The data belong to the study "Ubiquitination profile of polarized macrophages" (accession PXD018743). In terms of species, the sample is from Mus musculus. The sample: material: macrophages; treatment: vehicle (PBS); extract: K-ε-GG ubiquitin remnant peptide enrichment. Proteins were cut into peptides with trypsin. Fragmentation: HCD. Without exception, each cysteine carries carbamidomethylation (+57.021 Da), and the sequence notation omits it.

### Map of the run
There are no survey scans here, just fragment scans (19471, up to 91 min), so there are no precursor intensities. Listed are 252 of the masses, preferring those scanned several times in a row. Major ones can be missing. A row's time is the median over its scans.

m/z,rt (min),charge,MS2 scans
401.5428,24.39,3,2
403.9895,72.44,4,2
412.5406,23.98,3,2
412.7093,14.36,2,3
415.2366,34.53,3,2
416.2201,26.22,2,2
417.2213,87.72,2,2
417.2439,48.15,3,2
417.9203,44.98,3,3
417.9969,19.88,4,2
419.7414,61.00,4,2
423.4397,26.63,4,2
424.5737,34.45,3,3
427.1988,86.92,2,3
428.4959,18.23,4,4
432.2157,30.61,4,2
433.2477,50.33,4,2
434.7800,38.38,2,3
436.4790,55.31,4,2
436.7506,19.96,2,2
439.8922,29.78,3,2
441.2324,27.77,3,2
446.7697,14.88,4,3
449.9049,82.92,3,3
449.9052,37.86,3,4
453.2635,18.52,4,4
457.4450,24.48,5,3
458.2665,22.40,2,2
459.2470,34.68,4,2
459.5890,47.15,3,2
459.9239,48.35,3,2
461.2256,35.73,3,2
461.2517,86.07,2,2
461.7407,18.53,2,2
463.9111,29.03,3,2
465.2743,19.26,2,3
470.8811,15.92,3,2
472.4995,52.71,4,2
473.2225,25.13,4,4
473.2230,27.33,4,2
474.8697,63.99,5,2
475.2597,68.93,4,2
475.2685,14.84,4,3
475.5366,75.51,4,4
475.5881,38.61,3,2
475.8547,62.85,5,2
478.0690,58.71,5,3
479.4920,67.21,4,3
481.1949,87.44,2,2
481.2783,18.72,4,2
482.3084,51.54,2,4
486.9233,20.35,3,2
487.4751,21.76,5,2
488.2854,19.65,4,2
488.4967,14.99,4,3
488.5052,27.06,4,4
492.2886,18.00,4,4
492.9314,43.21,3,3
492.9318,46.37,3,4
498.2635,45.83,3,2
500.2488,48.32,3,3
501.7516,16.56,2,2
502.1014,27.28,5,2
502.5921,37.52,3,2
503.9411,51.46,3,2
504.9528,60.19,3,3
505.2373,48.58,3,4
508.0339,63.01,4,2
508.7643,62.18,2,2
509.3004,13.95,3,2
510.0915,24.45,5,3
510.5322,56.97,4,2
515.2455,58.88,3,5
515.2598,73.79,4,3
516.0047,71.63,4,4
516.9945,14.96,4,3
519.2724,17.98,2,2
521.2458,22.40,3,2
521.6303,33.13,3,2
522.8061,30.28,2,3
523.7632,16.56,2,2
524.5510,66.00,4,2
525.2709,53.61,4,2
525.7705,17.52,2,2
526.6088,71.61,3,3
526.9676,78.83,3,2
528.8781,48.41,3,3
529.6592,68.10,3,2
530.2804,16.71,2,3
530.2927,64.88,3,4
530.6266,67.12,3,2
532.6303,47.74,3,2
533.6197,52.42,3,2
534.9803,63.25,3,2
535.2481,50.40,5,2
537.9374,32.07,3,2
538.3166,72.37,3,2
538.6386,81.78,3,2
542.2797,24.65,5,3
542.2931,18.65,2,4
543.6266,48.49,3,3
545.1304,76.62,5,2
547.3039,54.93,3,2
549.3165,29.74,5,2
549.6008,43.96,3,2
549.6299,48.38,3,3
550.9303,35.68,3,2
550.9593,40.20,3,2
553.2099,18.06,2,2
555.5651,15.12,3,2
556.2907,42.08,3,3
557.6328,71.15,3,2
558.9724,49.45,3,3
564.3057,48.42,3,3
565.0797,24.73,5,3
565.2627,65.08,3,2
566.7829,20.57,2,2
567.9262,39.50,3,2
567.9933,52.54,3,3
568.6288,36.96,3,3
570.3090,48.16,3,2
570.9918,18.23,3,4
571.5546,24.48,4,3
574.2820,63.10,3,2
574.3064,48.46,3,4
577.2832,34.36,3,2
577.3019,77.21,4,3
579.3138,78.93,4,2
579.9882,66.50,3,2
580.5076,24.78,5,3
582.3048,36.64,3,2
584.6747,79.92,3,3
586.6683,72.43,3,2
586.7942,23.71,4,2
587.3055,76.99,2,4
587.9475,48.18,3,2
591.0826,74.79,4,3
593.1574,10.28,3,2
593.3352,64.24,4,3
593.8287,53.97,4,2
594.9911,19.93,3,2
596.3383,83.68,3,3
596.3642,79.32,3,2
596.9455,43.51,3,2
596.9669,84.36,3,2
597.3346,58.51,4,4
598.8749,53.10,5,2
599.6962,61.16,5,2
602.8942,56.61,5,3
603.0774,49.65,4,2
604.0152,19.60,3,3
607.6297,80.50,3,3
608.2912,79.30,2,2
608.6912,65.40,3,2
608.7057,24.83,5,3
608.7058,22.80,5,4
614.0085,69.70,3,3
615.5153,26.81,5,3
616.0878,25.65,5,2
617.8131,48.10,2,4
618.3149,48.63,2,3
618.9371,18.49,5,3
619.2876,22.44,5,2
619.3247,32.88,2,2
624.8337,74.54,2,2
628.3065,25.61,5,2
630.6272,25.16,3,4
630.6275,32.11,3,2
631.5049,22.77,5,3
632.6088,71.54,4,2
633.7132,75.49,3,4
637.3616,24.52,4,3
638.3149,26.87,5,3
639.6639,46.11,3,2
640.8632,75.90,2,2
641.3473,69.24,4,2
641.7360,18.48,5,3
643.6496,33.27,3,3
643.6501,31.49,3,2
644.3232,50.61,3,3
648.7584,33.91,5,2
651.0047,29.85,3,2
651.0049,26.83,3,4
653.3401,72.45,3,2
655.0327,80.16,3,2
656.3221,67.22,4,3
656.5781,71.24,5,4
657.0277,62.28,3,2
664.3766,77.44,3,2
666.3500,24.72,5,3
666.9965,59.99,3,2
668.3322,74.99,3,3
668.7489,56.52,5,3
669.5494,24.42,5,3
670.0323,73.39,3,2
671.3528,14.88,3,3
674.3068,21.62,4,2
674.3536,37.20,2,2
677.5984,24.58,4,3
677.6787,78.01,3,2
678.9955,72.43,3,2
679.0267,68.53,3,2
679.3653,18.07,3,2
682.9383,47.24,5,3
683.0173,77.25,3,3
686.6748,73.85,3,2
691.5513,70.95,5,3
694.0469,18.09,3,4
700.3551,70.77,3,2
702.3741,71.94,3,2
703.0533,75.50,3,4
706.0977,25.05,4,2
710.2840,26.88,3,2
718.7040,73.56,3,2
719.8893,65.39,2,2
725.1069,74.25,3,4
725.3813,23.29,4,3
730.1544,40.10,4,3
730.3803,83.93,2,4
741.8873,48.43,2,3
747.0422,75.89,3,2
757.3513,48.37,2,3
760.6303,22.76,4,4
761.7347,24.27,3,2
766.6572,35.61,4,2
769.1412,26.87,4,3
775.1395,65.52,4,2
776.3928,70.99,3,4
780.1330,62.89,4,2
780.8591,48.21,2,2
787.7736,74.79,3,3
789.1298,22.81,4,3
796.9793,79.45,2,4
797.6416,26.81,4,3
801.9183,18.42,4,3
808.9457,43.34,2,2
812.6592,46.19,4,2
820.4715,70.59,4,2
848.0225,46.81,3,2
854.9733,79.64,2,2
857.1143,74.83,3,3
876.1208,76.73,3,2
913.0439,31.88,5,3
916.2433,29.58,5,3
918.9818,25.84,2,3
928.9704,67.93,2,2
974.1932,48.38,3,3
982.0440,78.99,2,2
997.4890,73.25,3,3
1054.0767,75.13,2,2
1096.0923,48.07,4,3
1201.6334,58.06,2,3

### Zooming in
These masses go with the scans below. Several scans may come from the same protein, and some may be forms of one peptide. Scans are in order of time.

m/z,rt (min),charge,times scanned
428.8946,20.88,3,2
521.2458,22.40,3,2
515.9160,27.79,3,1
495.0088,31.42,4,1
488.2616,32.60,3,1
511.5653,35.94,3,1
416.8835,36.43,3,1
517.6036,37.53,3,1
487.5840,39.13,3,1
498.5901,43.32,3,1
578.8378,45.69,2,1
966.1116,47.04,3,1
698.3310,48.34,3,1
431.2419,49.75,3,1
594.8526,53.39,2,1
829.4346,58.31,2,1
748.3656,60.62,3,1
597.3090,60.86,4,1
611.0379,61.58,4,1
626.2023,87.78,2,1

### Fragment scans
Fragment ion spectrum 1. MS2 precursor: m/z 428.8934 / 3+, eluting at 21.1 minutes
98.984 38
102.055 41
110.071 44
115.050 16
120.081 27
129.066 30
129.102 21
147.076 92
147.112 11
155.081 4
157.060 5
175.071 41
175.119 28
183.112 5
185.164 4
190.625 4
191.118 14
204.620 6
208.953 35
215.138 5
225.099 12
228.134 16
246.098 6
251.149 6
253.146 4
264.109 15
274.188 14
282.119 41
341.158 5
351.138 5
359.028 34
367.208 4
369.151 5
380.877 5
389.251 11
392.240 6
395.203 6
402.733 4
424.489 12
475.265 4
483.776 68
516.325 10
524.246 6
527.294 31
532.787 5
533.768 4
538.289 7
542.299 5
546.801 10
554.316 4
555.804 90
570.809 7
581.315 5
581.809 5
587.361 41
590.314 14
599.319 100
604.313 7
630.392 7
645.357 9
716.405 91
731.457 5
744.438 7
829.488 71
Proposed sequence: SSGSHLEAK[GG]VR - very strong
Peak identities:
98.984 38 ?
102.055 41 E immonium
110.071 44 H immonium
115.050 16 ?
120.081 27 ?
129.066 30 ?
129.102 21 ?
147.076 92 a2
147.112 11 ?
155.081 4 ?
157.060 5 b2-18
175.071 41 b2
175.119 28 y1
183.112 5 ?
185.164 4 ?
190.625 4 ?
191.118 14 ?
204.620 6 ?
208.953 35 ?
215.138 5 ?
225.099 12 int SH
228.134 16 ?
246.098 6 ?
251.149 6 int HL
253.146 4 ?
264.109 15 int GSH-18
274.188 14 y2
282.119 41 int GSH
341.158 5 ?
351.138 5 ?
359.028 34 ?
367.208 4 ?
369.151 5 int SGSH
380.877 5 ?
389.251 11 ?
392.240 6 ?
395.203 6 int GSHL
402.733 4 ?
424.489 12 ?
475.265 4 y7-17^2
483.776 68 y7^2
516.325 10 y3
524.246 6 ?
527.294 31 y8^2
532.787 5 ?
533.768 4 ?
538.289 7 ?
542.299 5 ?
546.801 10 y9-18^2
554.316 4 ?
555.804 90 y9^2
570.809 7 ?
581.315 5 ?
581.809 5 ?
587.361 41 y4
590.314 14 y10-18^2
599.319 100 y10^2
604.313 7 ?
630.392 7 ?
645.357 9 ?
716.405 91 y5
731.457 5 ?
744.438 7 ?
829.488 71 y6

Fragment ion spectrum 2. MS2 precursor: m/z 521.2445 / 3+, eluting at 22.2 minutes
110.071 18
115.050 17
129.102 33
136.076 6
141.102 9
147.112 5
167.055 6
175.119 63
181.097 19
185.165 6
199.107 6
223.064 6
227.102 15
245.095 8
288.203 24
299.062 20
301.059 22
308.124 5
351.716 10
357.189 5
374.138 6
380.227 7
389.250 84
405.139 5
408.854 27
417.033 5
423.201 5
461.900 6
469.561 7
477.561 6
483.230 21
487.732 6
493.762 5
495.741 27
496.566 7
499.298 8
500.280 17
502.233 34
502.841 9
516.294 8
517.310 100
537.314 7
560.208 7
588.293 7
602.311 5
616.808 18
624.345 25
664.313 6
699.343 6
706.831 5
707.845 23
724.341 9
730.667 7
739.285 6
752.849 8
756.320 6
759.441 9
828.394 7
Proposed sequence: M[Oxidation]PEADENK[GG]QTIR - strong
Peak identities:
110.071 18 ?
115.050 17 ?
129.102 33 ?
136.076 6 ?
141.102 9 ?
147.112 5 ?
167.055 6 ?
175.119 63 y1
181.097 19 b2-64
185.165 6 ?
199.107 6 int PE-28
223.064 6 ?
227.102 15 int PE
245.095 8 b2
288.203 24 y2
299.062 20 ?
301.059 22 ?
308.124 5 ?
351.716 10 ?
357.189 5 int NK[GG]
374.138 6 b3
380.227 7 y5^2
389.250 84 y3
405.139 5 ?
408.854 27 ?
417.033 5 ?
423.201 5 ?
461.900 6 ?
469.561 7 ?
477.561 6 ?
483.230 21 ?
487.732 6 ?
493.762 5 ?
495.741 27 ?
496.566 7 ?
499.298 8 y4-18
500.280 17 y4-17
502.233 34 ?
502.841 9 ?
516.294 8 ?
517.310 100 y4
537.314 7 ?
560.208 7 b5
588.293 7 ?
602.311 5 ?
616.808 18 ?
624.345 25 ?
664.313 6 ?
699.343 6 y11-17^2
706.831 5 ?
707.845 23 y11^2
724.341 9 ?
730.667 7 ?
739.285 6 b7-64
752.849 8 ?
756.320 6 ?
759.441 9 y5
828.394 7 ?

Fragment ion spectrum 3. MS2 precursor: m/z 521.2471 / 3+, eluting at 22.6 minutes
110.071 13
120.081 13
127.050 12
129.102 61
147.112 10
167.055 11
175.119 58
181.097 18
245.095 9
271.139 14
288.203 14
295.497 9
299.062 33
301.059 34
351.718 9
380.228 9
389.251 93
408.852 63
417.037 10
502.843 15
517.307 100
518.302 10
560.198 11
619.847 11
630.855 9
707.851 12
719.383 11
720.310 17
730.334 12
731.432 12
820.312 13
The same precursor as scan 2 and at about the same time. Recurring here: scan 2's b2, b5, y1, y2, y3, y4, y5^2 and y11^2.
Proposed sequence: M[Oxidation]PEADENK[GG]QTIR - very strong
Peak identities:
110.071 13 ?
120.081 13 ?
127.050 12 ?
129.102 61 ?
147.112 10 ?
167.055 11 ?
175.119 58 y1
181.097 18 b2-64
245.095 9 b2
271.139 14 ?
288.203 14 y2
295.497 9 ?
299.062 33 ?
301.059 34 ?
351.718 9 ?
380.228 9 y5^2
389.251 93 y3
408.852 63 ?
417.037 10 ?
502.843 15 ?
517.307 100 y4
518.302 10 ?
560.198 11 b5
619.847 11 ?
630.855 9 ?
707.851 12 y11^2
719.383 11 ?
720.310 17 ?
730.334 12 ?
731.432 12 ?
820.312 13 ?

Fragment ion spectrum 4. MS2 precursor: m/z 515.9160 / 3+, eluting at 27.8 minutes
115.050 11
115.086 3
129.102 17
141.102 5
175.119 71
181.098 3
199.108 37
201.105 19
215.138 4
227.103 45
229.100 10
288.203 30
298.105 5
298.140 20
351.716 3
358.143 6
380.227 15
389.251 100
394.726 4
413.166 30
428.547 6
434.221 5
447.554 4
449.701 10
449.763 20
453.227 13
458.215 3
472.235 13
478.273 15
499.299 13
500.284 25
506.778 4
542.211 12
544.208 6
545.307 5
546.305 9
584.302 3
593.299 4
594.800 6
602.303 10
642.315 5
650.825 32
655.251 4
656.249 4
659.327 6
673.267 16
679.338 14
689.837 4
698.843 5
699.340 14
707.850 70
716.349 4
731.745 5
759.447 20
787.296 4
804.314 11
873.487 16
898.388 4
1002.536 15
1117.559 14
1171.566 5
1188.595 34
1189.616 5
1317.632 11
Relative to scan 2, the neutral mass is about 15.99 Da lighter. Recurring here: that scan's y1, y2, y3, y5, y5^2 and y11^2. Shifted by that mass: that scan's b3 to 358.143.
Proposed sequence: MPEADENK[GG]QTIR - very strong
Peak identities:
115.050 11 ?
115.086 3 ?
129.102 17 ?
141.102 5 ?
175.119 71 y1
181.098 3 ?
199.108 37 int PE-28
201.105 19 a2
215.138 4 int TI
227.103 45 int PE
229.100 10 b2
288.203 30 y2
298.105 5 ?
298.140 20 int PEA
351.716 3 ?
358.143 6 b3
380.227 15 y5^2
389.251 100 y3
394.726 4 ?
413.166 30 int PEAD
428.547 6 ?
434.221 5 ?
447.554 4 ?
449.701 10 ?
449.763 20 ?
453.227 13 ?
458.215 3 ?
472.235 13 y11^3
478.273 15 ?
499.299 13 y4-18
500.284 25 y4-17
506.778 4 ?
542.211 12 int PEADE
544.208 6 b5
545.307 5 ?
546.305 9 ?
584.302 3 ?
593.299 4 ?
594.800 6 y9^2
602.303 10 ?
642.315 5 ?
650.825 32 ?
655.251 4 ?
656.249 4 int PEADEN
659.327 6 y10^2
673.267 16 ?
679.338 14 ?
689.837 4 ?
698.843 5 y11-18^2
699.340 14 y11-17^2
707.850 70 y11^2
716.349 4 ?
731.745 5 ?
759.447 20 y5
787.296 4 b7
804.314 11 ?
873.487 16 y6
898.388 4 ?
1002.536 15 y7
1117.559 14 y8
1171.566 5 y9-17
1188.595 34 y9
1189.616 5 ?
1317.632 11 y10

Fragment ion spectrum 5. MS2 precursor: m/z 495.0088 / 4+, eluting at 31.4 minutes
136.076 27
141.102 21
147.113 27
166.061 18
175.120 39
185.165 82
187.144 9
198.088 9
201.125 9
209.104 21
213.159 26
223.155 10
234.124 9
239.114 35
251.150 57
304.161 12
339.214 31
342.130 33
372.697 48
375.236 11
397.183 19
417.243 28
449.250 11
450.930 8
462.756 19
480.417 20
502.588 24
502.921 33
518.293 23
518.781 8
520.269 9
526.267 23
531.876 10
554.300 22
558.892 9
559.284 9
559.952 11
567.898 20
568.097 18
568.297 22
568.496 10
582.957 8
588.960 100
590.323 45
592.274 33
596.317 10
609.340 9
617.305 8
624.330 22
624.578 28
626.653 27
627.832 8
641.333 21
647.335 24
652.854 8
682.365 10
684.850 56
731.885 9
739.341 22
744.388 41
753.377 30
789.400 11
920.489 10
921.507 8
Proposed sequence: VISTAHSLEDK[GG]QHLER - very strong
Peak identities:
136.076 27 ?
141.102 21 ?
147.113 27 ?
166.061 18 ?
175.120 39 y1
185.165 82 a2
187.144 9 ?
198.088 9 ?
201.125 9 ?
209.104 21 ?
213.159 26 b2
223.155 10 ?
234.124 9 ?
239.114 35 ?
251.150 57 ?
304.161 12 y2
339.214 31 ?
342.130 33 ?
372.697 48 ?
375.236 11 ?
397.183 19 int STAH
417.243 28 y3
449.250 11 ?
450.930 8 ?
462.756 19 y6^2
480.417 20 ?
502.588 24 y11^3
502.921 33 y11^3 M+1
518.293 23 ?
518.781 8 ?
520.269 9 y7^2
526.267 23 y12^3
531.876 10 ?
554.300 22 y4
558.892 9 ?
559.284 9 ?
559.952 11 y13^3
567.898 20 ?
568.097 18 ?
568.297 22 ?
568.496 10 ?
582.957 8 ?
588.960 100 y14^3
590.323 45 ?
592.274 33 ?
596.317 10 ?
609.340 9 b6
617.305 8 ?
624.330 22 ?
624.578 28 ?
626.653 27 y15^3
627.832 8 ?
641.333 21 y9^2
647.335 24 ?
652.854 8 ?
682.365 10 y5
684.850 56 y10^2
731.885 9 ?
739.341 22 ?
744.388 41 ?
753.377 30 y11^2
789.400 11 ?
920.489 10 b9-18
921.507 8 ?

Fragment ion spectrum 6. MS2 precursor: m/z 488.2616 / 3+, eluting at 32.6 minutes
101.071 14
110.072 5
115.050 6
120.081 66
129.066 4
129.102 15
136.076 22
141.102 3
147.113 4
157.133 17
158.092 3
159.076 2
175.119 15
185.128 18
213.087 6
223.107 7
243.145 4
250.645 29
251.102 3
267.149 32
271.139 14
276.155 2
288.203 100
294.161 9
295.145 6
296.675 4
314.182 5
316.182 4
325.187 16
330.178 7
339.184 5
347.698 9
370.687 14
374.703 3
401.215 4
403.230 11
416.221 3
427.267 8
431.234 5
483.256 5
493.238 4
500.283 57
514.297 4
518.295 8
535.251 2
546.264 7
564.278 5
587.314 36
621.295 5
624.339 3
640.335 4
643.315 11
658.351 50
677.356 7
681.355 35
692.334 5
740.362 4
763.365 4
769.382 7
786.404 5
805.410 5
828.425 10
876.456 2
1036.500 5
Proposed sequence: IAK[GG]SYQASPDLR - very strong
Peak identities:
101.071 14 Q immonium
110.072 5 ?
115.050 6 ?
120.081 66 ?
129.066 4 ?
129.102 15 ?
136.076 22 Y immonium
141.102 3 ?
147.113 4 ?
157.133 17 a2
158.092 3 y1-17
159.076 2 int AS
175.119 15 y1
185.128 18 b2
213.087 6 int PD
223.107 7 int SY-28
243.145 4 ?
250.645 29 y4^2
251.102 3 int SY
267.149 32 ?
271.139 14 ?
276.155 2 ?
288.203 100 y2
294.161 9 y5^2
295.145 6 ?
296.675 4 ?
314.182 5 int AK[GG]
316.182 4 ?
325.187 16 ?
330.178 7 b5-18^2
339.184 5 b5^2
347.698 9 ?
370.687 14 ?
374.703 3 ?
401.215 4 int AK[GG]S
403.230 11 y3
416.221 3 ?
427.267 8 b3
431.234 5 ?
483.256 5 y4-17
493.238 4 int K[GG]SY
500.283 57 y4
514.297 4 b4
518.295 8 ?
535.251 2 ?
546.264 7 ?
564.278 5 int AK[GG]SY
587.314 36 y5
621.295 5 int K[GG]SYQ
624.339 3 ?
640.335 4 y6-18
643.315 11 ?
658.351 50 y6
677.356 7 b5
681.355 35 ?
692.334 5 ?
740.362 4 ?
763.365 4 ?
769.382 7 y7-17
786.404 5 y7
805.410 5 ?
828.425 10 ?
876.456 2 b7
1036.500 5 y9

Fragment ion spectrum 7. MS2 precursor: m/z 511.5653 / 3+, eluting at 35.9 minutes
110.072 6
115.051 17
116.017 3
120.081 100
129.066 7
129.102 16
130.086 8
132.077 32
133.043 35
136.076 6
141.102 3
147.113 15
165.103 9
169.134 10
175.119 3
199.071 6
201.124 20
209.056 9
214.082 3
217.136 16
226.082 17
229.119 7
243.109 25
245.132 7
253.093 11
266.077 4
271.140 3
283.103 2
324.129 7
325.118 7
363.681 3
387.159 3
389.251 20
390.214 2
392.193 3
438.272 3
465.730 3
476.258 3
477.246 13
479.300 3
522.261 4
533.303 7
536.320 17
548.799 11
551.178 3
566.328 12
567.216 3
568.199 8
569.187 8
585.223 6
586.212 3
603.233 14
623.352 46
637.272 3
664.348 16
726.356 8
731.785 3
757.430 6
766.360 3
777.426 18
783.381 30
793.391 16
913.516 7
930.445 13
Proposed sequence: NQGSSEFCSFK[GG]K - very strong
Peak identities:
110.072 6 ?
115.051 17 ?
116.017 3 ?
120.081 100 F immonium
129.066 7 ?
129.102 16 y1-18
130.086 8 y1-17
132.077 32 ?
133.043 35 C(cam) immonium
136.076 6 ?
141.102 3 ?
147.113 15 y1
165.103 9 ?
169.134 10 ?
175.119 3 ?
199.071 6 ?
201.124 20 ?
209.056 9 ?
214.082 3 ?
217.136 16 ?
226.082 17 b2-17
229.119 7 ?
243.109 25 b2
245.132 7 ?
253.093 11 ?
266.077 4 ?
271.140 3 ?
283.103 2 b3-17
324.129 7 ?
325.118 7 ?
363.681 3 ?
387.159 3 b4
389.251 20 y2
390.214 2 int FK[GG]
392.193 3 y5^2
438.272 3 ?
465.730 3 y6^2
476.258 3 ?
477.246 13 int SFK[GG]
479.300 3 ?
522.261 4 ?
533.303 7 ?
536.320 17 y3
548.799 11 ?
551.178 3 ?
566.328 12 ?
567.216 3 ?
568.199 8 ?
569.187 8 ?
585.223 6 b6-18
586.212 3 b6-17
603.233 14 b6
623.352 46 y4
637.272 3 y10-17^2
664.348 16 ?
726.356 8 ?
731.785 3 ?
757.430 6 ?
766.360 3 y5-17
777.426 18 ?
783.381 30 y5
793.391 16 ?
913.516 7 ?
930.445 13 y6

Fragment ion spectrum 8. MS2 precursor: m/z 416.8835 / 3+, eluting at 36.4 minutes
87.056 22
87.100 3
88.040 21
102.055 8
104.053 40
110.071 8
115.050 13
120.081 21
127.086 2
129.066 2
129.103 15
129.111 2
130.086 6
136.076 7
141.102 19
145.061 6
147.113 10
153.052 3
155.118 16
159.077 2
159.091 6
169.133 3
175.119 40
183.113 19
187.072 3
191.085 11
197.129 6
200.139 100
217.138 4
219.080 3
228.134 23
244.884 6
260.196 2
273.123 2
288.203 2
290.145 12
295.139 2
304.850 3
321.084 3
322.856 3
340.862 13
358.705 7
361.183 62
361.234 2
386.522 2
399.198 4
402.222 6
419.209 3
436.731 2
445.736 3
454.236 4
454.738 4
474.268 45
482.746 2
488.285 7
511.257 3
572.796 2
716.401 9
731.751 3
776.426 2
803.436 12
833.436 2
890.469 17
Proposed sequence: NIMSSK[GG]IADR - very strong
Peak identities:
87.056 22 a1
87.100 3 ?
88.040 21 D immonium
102.055 8 ?
104.053 40 M immonium
110.071 8 ?
115.050 13 ?
120.081 21 ?
127.086 2 ?
129.066 2 ?
129.103 15 ?
129.111 2 ?
130.086 6 ?
136.076 7 ?
141.102 19 ?
145.061 6 ?
147.113 10 ?
153.052 3 ?
155.118 16 ?
159.077 2 int AD-28
159.091 6 ?
169.133 3 ?
175.119 40 y1
183.113 19 ?
187.072 3 int AD
191.085 11 int MS-28
197.129 6 ?
200.139 100 a2
217.138 4 ?
219.080 3 int MS
228.134 23 b2
244.884 6 ?
260.196 2 ?
273.123 2 y2-17
288.203 2 ?
290.145 12 y2
295.139 2 ?
304.850 3 ?
321.084 3 ?
322.856 3 ?
340.862 13 ?
358.705 7 y5^2
361.183 62 y3
361.234 2 ?
386.522 2 ?
399.198 4 ?
402.222 6 y6^2
419.209 3 ?
436.731 2 y7-18^2
445.736 3 y7^2
454.236 4 ?
454.738 4 ?
474.268 45 y4
482.746 2 ?
488.285 7 ?
511.257 3 y8^2
572.796 2 ?
716.401 9 y5
731.751 3 ?
776.426 2 ?
803.436 12 y6
833.436 2 ?
890.469 17 y7

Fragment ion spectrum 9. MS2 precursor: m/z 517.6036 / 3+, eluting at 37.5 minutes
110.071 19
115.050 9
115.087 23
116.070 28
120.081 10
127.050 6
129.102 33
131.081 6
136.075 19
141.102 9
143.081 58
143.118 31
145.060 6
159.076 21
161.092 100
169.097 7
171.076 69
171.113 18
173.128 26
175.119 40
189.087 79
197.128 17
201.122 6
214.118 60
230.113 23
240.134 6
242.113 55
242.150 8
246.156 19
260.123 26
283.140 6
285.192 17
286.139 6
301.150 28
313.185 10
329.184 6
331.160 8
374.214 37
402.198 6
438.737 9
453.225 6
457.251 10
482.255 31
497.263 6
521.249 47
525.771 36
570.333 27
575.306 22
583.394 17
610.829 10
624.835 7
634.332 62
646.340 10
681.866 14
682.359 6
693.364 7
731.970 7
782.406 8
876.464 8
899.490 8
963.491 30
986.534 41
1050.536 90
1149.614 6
Proposed sequence: TSAAAVSSK[GG]LM[Oxidation]QAR - very strong
Peak identities:
110.071 19 ?
115.050 9 ?
115.087 23 int AA-28
116.070 28 ?
120.081 10 ?
127.050 6 ?
129.102 33 ?
131.081 6 int SA-28
136.075 19 ?
141.102 9 ?
143.081 58 int AA
143.118 31 int AV-28
145.060 6 ?
159.076 21 int SA
161.092 100 a2
169.097 7 ?
171.076 69 b2-18
171.113 18 int AV
173.128 26 ?
175.119 40 y1
189.087 79 b2
197.128 17 ?
201.122 6 ?
214.118 60 int AAA
230.113 23 int SAA
240.134 6 ?
242.113 55 b3-18
242.150 8 int AAV
246.156 19 y2
260.123 26 b3
283.140 6 ?
285.192 17 ?
286.139 6 ?
301.150 28 int SAAA
313.185 10 int AAAV
329.184 6 int AAVS
331.160 8 b4
374.214 37 y3
402.198 6 b5
438.737 9 y6^2
453.225 6 ?
457.251 10 y4-64
482.255 31 y7^2
497.263 6 ?
521.249 47 y4
525.771 36 y8^2
570.333 27 y5-64
575.306 22 y9^2
583.394 17 ?
610.829 10 y10^2
624.835 7 ?
634.332 62 y5
646.340 10 y11^2
681.866 14 y12^2
682.359 6 ?
693.364 7 ?
731.970 7 ?
782.406 8 ?
876.464 8 y6
899.490 8 ?
963.491 30 ?
986.534 41 y8-64
1050.536 90 y8
1149.614 6 y9

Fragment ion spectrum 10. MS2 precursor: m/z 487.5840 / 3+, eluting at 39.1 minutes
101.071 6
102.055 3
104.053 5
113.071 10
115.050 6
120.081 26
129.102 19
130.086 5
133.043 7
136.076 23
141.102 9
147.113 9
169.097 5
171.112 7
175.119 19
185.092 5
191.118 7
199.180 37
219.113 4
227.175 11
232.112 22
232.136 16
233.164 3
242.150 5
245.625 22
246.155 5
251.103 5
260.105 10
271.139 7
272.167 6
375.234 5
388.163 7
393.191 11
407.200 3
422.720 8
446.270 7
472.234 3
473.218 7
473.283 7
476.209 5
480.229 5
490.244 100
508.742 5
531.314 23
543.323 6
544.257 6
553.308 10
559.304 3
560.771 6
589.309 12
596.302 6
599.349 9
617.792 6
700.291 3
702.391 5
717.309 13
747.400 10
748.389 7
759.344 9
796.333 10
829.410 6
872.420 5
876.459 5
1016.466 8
Proposed sequence: CVQK[GG]EIVPSMR - very strong
Peak identities:
101.071 6 Q immonium
102.055 3 E immonium
104.053 5 M immonium
113.071 10 ?
115.050 6 ?
120.081 26 ?
129.102 19 ?
130.086 5 ?
133.043 7 a1
136.076 23 ?
141.102 9 ?
147.113 9 ?
169.097 5 ?
171.112 7 ?
175.119 19 y1
185.092 5 ?
191.118 7 ?
199.180 37 ?
219.113 4 ?
227.175 11 ?
232.112 22 a2
232.136 16 ?
233.164 3 ?
242.150 5 ?
245.625 22 y4^2
246.155 5 ?
251.103 5 ?
260.105 10 b2
271.139 7 ?
272.167 6 ?
375.234 5 ?
388.163 7 b3
393.191 11 y3
407.200 3 ?
422.720 8 ?
446.270 7 ?
472.234 3 y4-18
473.218 7 y4-17
473.283 7 ?
476.209 5 ?
480.229 5 ?
490.244 100 y4
508.742 5 ?
531.314 23 ?
543.323 6 ?
544.257 6 ?
553.308 10 ?
559.304 3 ?
560.771 6 ?
589.309 12 y5
596.302 6 ?
599.349 9 ?
617.792 6 ?
700.291 3 ?
702.391 5 y6
717.309 13 ?
747.400 10 ?
748.389 7 ?
759.344 9 b5
796.333 10 ?
829.410 6 ?
872.420 5 b6
876.459 5 ?
1016.466 8 ?

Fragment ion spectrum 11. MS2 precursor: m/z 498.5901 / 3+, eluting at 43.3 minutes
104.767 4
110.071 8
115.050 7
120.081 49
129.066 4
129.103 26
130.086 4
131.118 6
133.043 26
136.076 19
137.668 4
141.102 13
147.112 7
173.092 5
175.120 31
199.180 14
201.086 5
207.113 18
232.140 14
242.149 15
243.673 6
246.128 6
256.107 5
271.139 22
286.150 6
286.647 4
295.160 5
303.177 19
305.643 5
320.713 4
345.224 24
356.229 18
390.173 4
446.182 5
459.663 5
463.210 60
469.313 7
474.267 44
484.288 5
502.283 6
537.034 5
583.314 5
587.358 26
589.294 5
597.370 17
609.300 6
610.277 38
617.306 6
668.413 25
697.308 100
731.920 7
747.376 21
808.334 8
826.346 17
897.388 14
Proposed sequence: LK[GG]LQAESFCQR - very strong
Peak identities:
104.767 4 ?
110.071 8 ?
115.050 7 ?
120.081 49 F immonium
129.066 4 ?
129.103 26 ?
130.086 4 ?
131.118 6 ?
133.043 26 C(cam) immonium
136.076 19 ?
137.668 4 ?
141.102 13 ?
147.112 7 ?
173.092 5 int AE-28
175.120 31 y1
199.180 14 ?
201.086 5 int AE
207.113 18 ?
232.140 14 ?
242.149 15 int LQ
243.673 6 ?
246.128 6 ?
256.107 5 ?
271.139 22 ?
286.150 6 y2-17
286.647 4 ?
295.160 5 ?
303.177 19 y2
305.643 5 y4^2
320.713 4 ?
345.224 24 ?
356.229 18 b2
390.173 4 ?
446.182 5 y3-17
459.663 5 ?
463.210 60 y3
469.313 7 b3
474.267 44 ?
484.288 5 int K[GG]LQ
502.283 6 ?
537.034 5 ?
583.314 5 ?
587.358 26 ?
589.294 5 ?
597.370 17 b4
609.300 6 ?
610.277 38 y4
617.306 6 ?
668.413 25 b5
697.308 100 y5
731.920 7 ?
747.376 21 precursor^2
808.334 8 y6-18
826.346 17 y6
897.388 14 y7

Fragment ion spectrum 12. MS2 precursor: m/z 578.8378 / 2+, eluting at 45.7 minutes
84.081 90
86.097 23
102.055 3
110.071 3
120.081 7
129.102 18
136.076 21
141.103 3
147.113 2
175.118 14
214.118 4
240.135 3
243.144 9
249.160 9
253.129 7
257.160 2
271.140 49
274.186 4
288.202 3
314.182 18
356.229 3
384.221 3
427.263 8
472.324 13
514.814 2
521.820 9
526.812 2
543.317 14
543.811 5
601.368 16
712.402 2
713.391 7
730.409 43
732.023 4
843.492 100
Proposed sequence: AK[GG]LEEALLR - very strong
Peak identities:
84.081 90 ?
86.097 23 L/I immonium
102.055 3 E immonium
110.071 3 ?
120.081 7 ?
129.102 18 ?
136.076 21 ?
141.103 3 ?
147.113 2 ?
175.118 14 y1
214.118 4 ?
240.135 3 ?
243.144 9 ?
249.160 9 ?
253.129 7 ?
257.160 2 ?
271.140 49 ?
274.186 4 ?
288.202 3 y2
314.182 18 b2
356.229 3 int K[GG]L
384.221 3 ?
427.263 8 b3
472.324 13 y4
514.814 2 ?
521.820 9 ?
526.812 2 ?
543.317 14 y8^2
543.811 5 ?
601.368 16 y5
712.402 2 y6-18
713.391 7 ?
730.409 43 y6
732.023 4 ?
843.492 100 y7

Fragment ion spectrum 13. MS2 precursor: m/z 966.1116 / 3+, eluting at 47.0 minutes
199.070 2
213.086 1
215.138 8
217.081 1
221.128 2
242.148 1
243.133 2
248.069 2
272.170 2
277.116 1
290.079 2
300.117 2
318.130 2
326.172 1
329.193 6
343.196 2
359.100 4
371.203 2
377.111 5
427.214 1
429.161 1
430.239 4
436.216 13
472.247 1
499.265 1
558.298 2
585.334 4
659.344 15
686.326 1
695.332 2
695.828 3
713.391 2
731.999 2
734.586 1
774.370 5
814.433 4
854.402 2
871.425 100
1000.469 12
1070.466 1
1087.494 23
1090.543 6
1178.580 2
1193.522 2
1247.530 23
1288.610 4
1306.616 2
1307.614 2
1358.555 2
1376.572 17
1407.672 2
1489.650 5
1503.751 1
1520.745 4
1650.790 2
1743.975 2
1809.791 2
Proposed sequence: TLQK[GG]QTFESETLECSEPDTQTGPR - very strong
Peak identities:
199.070 2 int ES-18
213.086 1 int PD
215.138 8 b2
217.081 1 int ES
221.128 2 ?
242.148 1 int LQ
243.133 2 int LE
248.069 2 int CS
272.170 2 y2
277.116 1 int FE
290.079 2 int EC
300.117 2 int SET-18
318.130 2 int SET
326.172 1 b3-17
329.193 6 y3
343.196 2 b3
359.100 4 int ECS-18
371.203 2 int QK[GG]
377.111 5 int ECS
427.214 1 y8-18^2
429.161 1 int SEPD
430.239 4 y4
436.216 13 y8^2
472.247 1 b7-18^2
499.265 1 ?
558.298 2 y5
585.334 4 b4
659.344 15 y6
686.326 1 ?
695.332 2 b11-18^2
695.828 3 b11-17^2
713.391 2 b5
731.999 2 ?
734.586 1 ?
774.370 5 y7
814.433 4 b6
854.402 2 y8-17
871.425 100 y8
1000.469 12 y9
1070.466 1 y10-17
1087.494 23 y10
1090.543 6 b8
1178.580 2 ?
1193.522 2 ?
1247.530 23 y11
1288.610 4 b10-18
1306.616 2 b10
1307.614 2 b10 M+1
1358.555 2 y12-18
1376.572 17 y12
1407.672 2 b11
1489.650 5 y13
1503.751 1 ?
1520.745 4 b12
1650.790 2 ?
1743.975 2 ?
1809.791 2 ?

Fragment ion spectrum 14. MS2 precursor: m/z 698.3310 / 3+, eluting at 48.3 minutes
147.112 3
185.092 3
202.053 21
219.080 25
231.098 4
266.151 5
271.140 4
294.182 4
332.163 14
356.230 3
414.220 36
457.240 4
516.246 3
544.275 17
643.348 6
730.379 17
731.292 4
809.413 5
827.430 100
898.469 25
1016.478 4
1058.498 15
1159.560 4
Proposed sequence: AM[Oxidation]LK[GG]TEETCAPSVSYFK with an M+1 precursor - very strong
Peak identities:
147.112 3 y1
185.092 3 int PS
202.053 21 ?
219.080 25 b2
231.098 4 int TE
266.151 5 ?
271.140 4 ?
294.182 4 y2
332.163 14 b3
356.230 3 int LK[GG]
414.220 36 y7^2
457.240 4 y3
516.246 3 ?
544.275 17 y4
643.348 6 y5
730.379 17 y6
731.292 4 ?
809.413 5 y7-18
827.430 100 y7
898.469 25 y8
1016.478 4 b8-18
1058.498 15 y9
1159.560 4 y10

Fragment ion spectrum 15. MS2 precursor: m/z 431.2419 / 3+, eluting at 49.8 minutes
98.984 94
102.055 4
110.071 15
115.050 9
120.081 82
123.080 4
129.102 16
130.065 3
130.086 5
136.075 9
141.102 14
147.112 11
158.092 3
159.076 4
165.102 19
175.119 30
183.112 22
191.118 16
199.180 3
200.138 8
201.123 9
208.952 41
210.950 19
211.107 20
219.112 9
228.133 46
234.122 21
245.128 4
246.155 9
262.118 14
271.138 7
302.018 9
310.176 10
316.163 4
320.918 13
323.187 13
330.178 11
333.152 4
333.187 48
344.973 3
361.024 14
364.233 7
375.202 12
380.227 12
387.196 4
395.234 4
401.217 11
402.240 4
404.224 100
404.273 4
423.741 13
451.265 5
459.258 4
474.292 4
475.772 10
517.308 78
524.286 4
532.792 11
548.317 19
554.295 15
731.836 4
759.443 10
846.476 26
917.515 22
Proposed sequence: LNFASK[GG]LASAR - very strong
Peak identities:
98.984 94 ?
102.055 4 ?
110.071 15 ?
115.050 9 ?
120.081 82 F immonium
123.080 4 ?
129.102 16 ?
130.065 3 ?
130.086 5 ?
136.075 9 ?
141.102 14 ?
147.112 11 ?
158.092 3 y1-17
159.076 4 int AS
165.102 19 ?
175.119 30 y1
183.112 22 ?
191.118 16 int FA-28
199.180 3 ?
200.138 8 a2
201.123 9 ?
208.952 41 ?
210.950 19 ?
211.107 20 b2-17
219.112 9 int FA
228.133 46 b2
234.122 21 int NF-28
245.128 4 ?
246.155 9 y2
262.118 14 int NF
271.138 7 ?
302.018 9 ?
310.176 10 ?
316.163 4 y3-17
320.918 13 ?
323.187 13 ?
330.178 11 int SK[GG]
333.152 4 int NFA
333.187 48 y3
344.973 3 ?
361.024 14 ?
364.233 7 ?
375.202 12 b3
380.227 12 y6^2
387.196 4 y4-17
395.234 4 ?
401.217 11 ?
402.240 4 ?
404.224 100 y4
404.273 4 ?
423.741 13 y7^2
451.265 5 ?
459.258 4 y8^2
474.292 4 ?
475.772 10 ?
517.308 78 y5
524.286 4 y9-17^2
532.792 11 y9^2
548.317 19 ?
554.295 15 ?
731.836 4 ?
759.443 10 y6
846.476 26 y7
917.515 22 y8

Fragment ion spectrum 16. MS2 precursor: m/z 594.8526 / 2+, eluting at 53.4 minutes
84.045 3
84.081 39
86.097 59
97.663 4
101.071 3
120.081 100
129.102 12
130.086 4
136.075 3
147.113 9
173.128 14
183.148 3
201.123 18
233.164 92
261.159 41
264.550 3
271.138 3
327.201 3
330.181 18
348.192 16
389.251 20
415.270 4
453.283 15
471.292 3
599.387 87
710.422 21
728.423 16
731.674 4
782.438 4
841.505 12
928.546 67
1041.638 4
Proposed sequence: FLSLEPLK[GG]K - very strong
Peak identities:
84.045 3 E-18 immonium
84.081 39 K-17 immonium
86.097 59 L/I immonium
97.663 4 ?
101.071 3 ?
120.081 100 F immonium
129.102 12 y1-18
130.086 4 y1-17
136.075 3 ?
147.113 9 y1
173.128 14 int LS-28
183.148 3 ?
201.123 18 int LS
233.164 92 a2
261.159 41 b2
264.550 3 ?
271.138 3 ?
327.201 3 ?
330.181 18 b3-18
348.192 16 b3
389.251 20 y2
415.270 4 ?
453.283 15 int PLK[GG]
471.292 3 ?
599.387 87 y4
710.422 21 y5-18
728.423 16 y5
731.674 4 ?
782.438 4 b7-18
841.505 12 y6
928.546 67 y7
1041.638 4 y8

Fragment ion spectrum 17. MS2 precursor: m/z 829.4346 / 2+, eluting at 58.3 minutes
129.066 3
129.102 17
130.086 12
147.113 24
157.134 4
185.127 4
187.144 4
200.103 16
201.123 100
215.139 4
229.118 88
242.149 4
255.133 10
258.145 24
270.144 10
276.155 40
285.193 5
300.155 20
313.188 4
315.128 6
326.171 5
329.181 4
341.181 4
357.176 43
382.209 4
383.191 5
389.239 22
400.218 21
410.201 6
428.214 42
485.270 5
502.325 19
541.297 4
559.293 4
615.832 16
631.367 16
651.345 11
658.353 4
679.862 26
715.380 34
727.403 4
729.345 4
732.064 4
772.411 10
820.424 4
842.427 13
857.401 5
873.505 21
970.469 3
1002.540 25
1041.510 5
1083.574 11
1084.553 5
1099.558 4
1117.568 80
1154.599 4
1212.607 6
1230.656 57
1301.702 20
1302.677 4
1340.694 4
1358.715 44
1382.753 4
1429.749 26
Proposed sequence: DLAGALDEK[GG]ELIEK - very strong
Peak identities:
129.066 3 int AG
129.102 17 y1-18
130.086 12 y1-17
147.113 24 y1
157.134 4 int LA-28
185.127 4 int LA
187.144 4 ?
200.103 16 int AGA
201.123 100 a2
215.139 4 ?
229.118 88 b2
242.149 4 int LAG
255.133 10 ?
258.145 24 y2-18
270.144 10 ?
276.155 40 y2
285.193 5 ?
300.155 20 b3
313.188 4 int LAGA
315.128 6 ?
326.171 5 ?
329.181 4 a4
341.181 4 ?
357.176 43 b4
382.209 4 ?
383.191 5 ?
389.239 22 y3
400.218 21 a5
410.201 6 b5-18
428.214 42 b5
485.270 5 int K[GG]EL
502.325 19 y4
541.297 4 b6
559.293 4 y8^2
615.832 16 y9^2
631.367 16 y5
651.345 11 y10^2
658.353 4 ?
679.862 26 y11^2
715.380 34 y12^2
727.403 4 ?
729.345 4 ?
732.064 4 ?
772.411 10 ?
820.424 4 precursor-18^2
842.427 13 ?
857.401 5 ?
873.505 21 y6
970.469 3 ?
1002.540 25 y7
1041.510 5 ?
1083.574 11 ?
1084.553 5 ?
1099.558 4 y8-18
1117.568 80 y8
1154.599 4 ?
1212.607 6 ?
1230.656 57 y9
1301.702 20 y10
1302.677 4 ?
1340.694 4 y11-18
1358.715 44 y11
1382.753 4 ?
1429.749 26 y12

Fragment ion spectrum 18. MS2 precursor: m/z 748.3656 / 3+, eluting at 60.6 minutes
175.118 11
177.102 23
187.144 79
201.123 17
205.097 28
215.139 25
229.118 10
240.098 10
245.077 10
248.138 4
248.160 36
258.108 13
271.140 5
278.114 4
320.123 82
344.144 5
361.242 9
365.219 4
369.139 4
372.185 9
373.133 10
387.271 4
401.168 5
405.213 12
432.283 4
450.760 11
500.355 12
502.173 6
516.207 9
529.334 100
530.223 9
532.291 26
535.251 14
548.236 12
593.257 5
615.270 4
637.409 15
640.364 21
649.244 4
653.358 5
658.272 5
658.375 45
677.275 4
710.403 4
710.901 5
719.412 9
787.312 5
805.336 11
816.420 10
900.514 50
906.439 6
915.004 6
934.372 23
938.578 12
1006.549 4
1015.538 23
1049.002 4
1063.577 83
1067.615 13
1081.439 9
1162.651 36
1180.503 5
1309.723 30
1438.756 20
Proposed sequence: FGDLDEQEFVYK[GG]EPAITK - very strong
Peak identities:
175.118 11 ?
177.102 23 a2
187.144 79 int IT-28
201.123 17 int DL-28
205.097 28 b2
215.139 25 int IT
229.118 10 int DL
240.098 10 int EQ-18
245.077 10 int DE
248.138 4 ?
248.160 36 y2
258.108 13 int EQ
271.140 5 ?
278.114 4 ?
320.123 82 b3
344.144 5 int DLD
361.242 9 y3
365.219 4 ?
369.139 4 ?
372.185 9 int K[GG]E
373.133 10 int DEQ
387.271 4 ?
401.168 5 int GDLD
405.213 12 ?
432.283 4 y4
450.760 11 y7^2
500.355 12 ?
502.173 6 int DEQE
516.207 9 ?
529.334 100 y5
530.223 9 b5-18
532.291 26 y8^2
535.251 14 int YK[GG]E
548.236 12 b5
593.257 5 ?
615.270 4 ?
637.409 15 ?
640.364 21 y6-18
649.244 4 ?
653.358 5 ?
658.272 5 ?
658.375 45 y6
677.275 4 b6
710.403 4 ?
710.901 5 ?
719.412 9 ?
787.312 5 ?
805.336 11 b7
816.420 10 ?
900.514 50 y7
906.439 6 ?
915.004 6 ?
934.372 23 b8
938.578 12 ?
1006.549 4 ?
1015.538 23 ?
1049.002 4 b17^2
1063.577 83 y8
1067.615 13 ?
1081.439 9 b9
1162.651 36 y9
1180.503 5 b10
1309.723 30 y10
1438.756 20 y11

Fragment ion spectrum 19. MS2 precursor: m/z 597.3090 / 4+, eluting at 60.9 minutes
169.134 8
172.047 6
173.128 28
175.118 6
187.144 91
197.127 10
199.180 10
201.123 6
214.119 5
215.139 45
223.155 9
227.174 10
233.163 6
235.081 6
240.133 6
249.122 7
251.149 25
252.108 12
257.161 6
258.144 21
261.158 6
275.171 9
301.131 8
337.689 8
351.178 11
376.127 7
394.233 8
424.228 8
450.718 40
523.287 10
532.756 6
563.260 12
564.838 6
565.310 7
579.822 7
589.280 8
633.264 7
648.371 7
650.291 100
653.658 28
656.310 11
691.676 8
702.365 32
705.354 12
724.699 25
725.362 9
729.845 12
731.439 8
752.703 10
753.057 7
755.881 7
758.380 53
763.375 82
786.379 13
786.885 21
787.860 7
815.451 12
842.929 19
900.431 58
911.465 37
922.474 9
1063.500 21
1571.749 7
Proposed sequence: LTVNHHLLFTFYHISCQQK - very strong
Peak identities:
169.134 8 ?
172.047 6 ?
173.128 28 int TV-28
175.118 6 ?
187.144 91 a2
197.127 10 b2-18
199.180 10 int LL-28
201.123 6 int TV
214.119 5 int VN
215.139 45 b2
223.155 9 int HL-28
227.174 10 int LL
233.163 6 int LF-28
235.081 6 ?
240.133 6 ?
249.122 7 int FT
251.149 25 int HL
252.108 12 int NH
257.161 6 y2-18
258.144 21 y2-17
261.158 6 int LF
275.171 9 y2
301.131 8 int YH
337.689 8 ?
351.178 11 int VNH
376.127 7 int SCQ
394.233 8 ?
424.228 8 ?
450.718 40 y7^2
523.287 10 ?
532.756 6 ?
563.260 12 y4
564.838 6 ?
565.310 7 b5
579.822 7 b10-18^2
589.280 8 ?
633.264 7 y5-17
648.371 7 ?
650.291 100 y5
653.658 28 y15^3
656.310 11 y10^2
691.676 8 y16^3
702.365 32 b6
705.354 12 ?
724.699 25 y17^3
725.362 9 ?
729.845 12 y11^2
731.439 8 ?
752.703 10 ?
753.057 7 ?
755.881 7 ?
758.380 53 y18^3
763.375 82 y6
786.379 13 y12^2
786.885 21 y12^2 M+1
787.860 7 ?
815.451 12 b7
842.929 19 y13^2
900.431 58 y7
911.465 37 y14^2
922.474 9 ?
1063.500 21 y8
1571.749 7 y12

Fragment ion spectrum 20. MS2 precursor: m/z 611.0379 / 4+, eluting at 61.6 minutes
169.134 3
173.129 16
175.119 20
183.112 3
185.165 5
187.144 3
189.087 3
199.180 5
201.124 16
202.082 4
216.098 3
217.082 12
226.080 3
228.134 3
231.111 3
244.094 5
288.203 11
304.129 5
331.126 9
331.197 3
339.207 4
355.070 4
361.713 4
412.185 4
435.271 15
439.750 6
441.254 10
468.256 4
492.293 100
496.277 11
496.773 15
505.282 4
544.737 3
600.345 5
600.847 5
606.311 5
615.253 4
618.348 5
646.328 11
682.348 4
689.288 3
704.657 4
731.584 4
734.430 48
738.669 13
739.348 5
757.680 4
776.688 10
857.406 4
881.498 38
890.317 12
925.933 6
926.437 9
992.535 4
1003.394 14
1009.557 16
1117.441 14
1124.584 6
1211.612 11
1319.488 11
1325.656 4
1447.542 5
Proposed sequence: ISENFHCDLNSDQFK[GG]GFLR - very strong
Peak identities:
169.134 3 ?
173.129 16 a2
175.119 20 y1
183.112 3 b2-18
185.165 5 ?
187.144 3 ?
189.087 3 int SE-28
199.180 5 ?
201.124 16 b2
202.082 4 int NS
216.098 3 int EN-28
217.082 12 int SE
226.080 3 int EN-18
228.134 3 int LN
231.111 3 ?
244.094 5 int EN
288.203 11 y2
304.129 5 ?
331.126 9 int SEN
331.197 3 ?
339.207 4 ?
355.070 4 ?
361.713 4 ?
412.185 4 ?
435.271 15 y3
439.750 6 ?
441.254 10 y6^2
468.256 4 ?
492.293 100 y4
496.277 11 ?
496.773 15 y7-17^2
505.282 4 y7^2
544.737 3 ?
600.345 5 ?
600.847 5 ?
606.311 5 y9^2
615.253 4 ?
618.348 5 ?
646.328 11 ?
682.348 4 ?
689.288 3 ?
704.657 4 y16^3
731.584 4 ?
734.430 48 y5
738.669 13 ?
739.348 5 ?
757.680 4 ?
776.688 10 y18^3
857.406 4 y13^2
881.498 38 y6
890.317 12 ?
925.933 6 y14^2
926.437 9 y14^2 M+1
992.535 4 y7-17
1003.394 14 b8
1009.557 16 y7
1117.441 14 ?
1124.584 6 y8
1211.612 11 y9
1319.488 11 ?
1325.656 4 y10
1447.542 5 ?

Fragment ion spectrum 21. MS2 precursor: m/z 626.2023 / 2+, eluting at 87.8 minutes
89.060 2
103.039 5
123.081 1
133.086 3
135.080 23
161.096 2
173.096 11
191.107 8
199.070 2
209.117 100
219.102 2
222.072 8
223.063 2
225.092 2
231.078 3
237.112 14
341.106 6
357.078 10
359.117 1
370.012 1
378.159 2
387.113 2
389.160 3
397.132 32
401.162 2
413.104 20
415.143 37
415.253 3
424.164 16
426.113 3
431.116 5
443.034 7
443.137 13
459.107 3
Proposed sequence: unidentified

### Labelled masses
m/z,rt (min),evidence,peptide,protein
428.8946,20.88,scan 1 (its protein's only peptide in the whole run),SSGSHLEAK[GG]VR,Tmem109 (rests on one peptide)
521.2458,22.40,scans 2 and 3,M[Oxidation]PEADENK[GG]QTIR,Ccnd1
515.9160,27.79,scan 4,MPEADENK[GG]QTIR,Ccnd1
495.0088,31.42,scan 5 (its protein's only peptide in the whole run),VISTAHSLEDK[GG]QHLER,Cryzl1 (rests on one peptide)
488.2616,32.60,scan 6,IAK[GG]SYQASPDLR,Dock8
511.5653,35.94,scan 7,NQGSSEFCSFK[GG]K,Dock8
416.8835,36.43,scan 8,NIMSSK[GG]IADR,Dock8
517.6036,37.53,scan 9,TSAAAVSSK[GG]LM[Oxidation]QAR,Dock8
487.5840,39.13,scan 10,CVQK[GG]EIVPSMR,Ccnd1
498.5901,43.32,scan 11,LK[GG]LQAESFCQR,Dock8
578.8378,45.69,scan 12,AK[GG]LEEALLR,Dock8
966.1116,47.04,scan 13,TLQK[GG]QTFESETLECSEPDTQTGPR,Dock8
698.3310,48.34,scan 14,AM[Oxidation]LK[GG]TEETCAPSVSYFK with an M+1 precursor,Ccnd1
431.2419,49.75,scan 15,LNFASK[GG]LASAR,Dock8
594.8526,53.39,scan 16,FLSLEPLK[GG]K,Ccnd1
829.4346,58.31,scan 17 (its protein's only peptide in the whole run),DLAGALDEK[GG]ELIEK,Arl8a (rests on one peptide)
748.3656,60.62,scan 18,FGDLDEQEFVYK[GG]EPAITK,Dock8 (or a close relative)
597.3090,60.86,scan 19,LTVNHHLLFTFYHISCQQK,Dock8
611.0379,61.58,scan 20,ISENFHCDLNSDQFK[GG]GFLR,Dock8
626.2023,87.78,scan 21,unknown,-

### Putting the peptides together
- Scans 2, 3, 4, 10, 14 and 16: 4 peptides of G1/S-specific cyclin-D1 (Ccnd1, P25322). These scans cover residues 30-57, 88-96 and 168-179 of its 295 residues.
- Scans 6, 7, 8, 9, 11, 12, 13, 15, 18, 19 and 20: 11 peptides of Dedicator of cytokinesis protein 8 (Dock8, Q8C147). These scans cover residues 136-147, 157-180, 300-318, 384-394, 571-581, 640-658, 887-900, 922-931, 1363-1371, 1631-1642 and 1805-1822 of its 2100 residues. 1 of the peptides could also come from a close relative.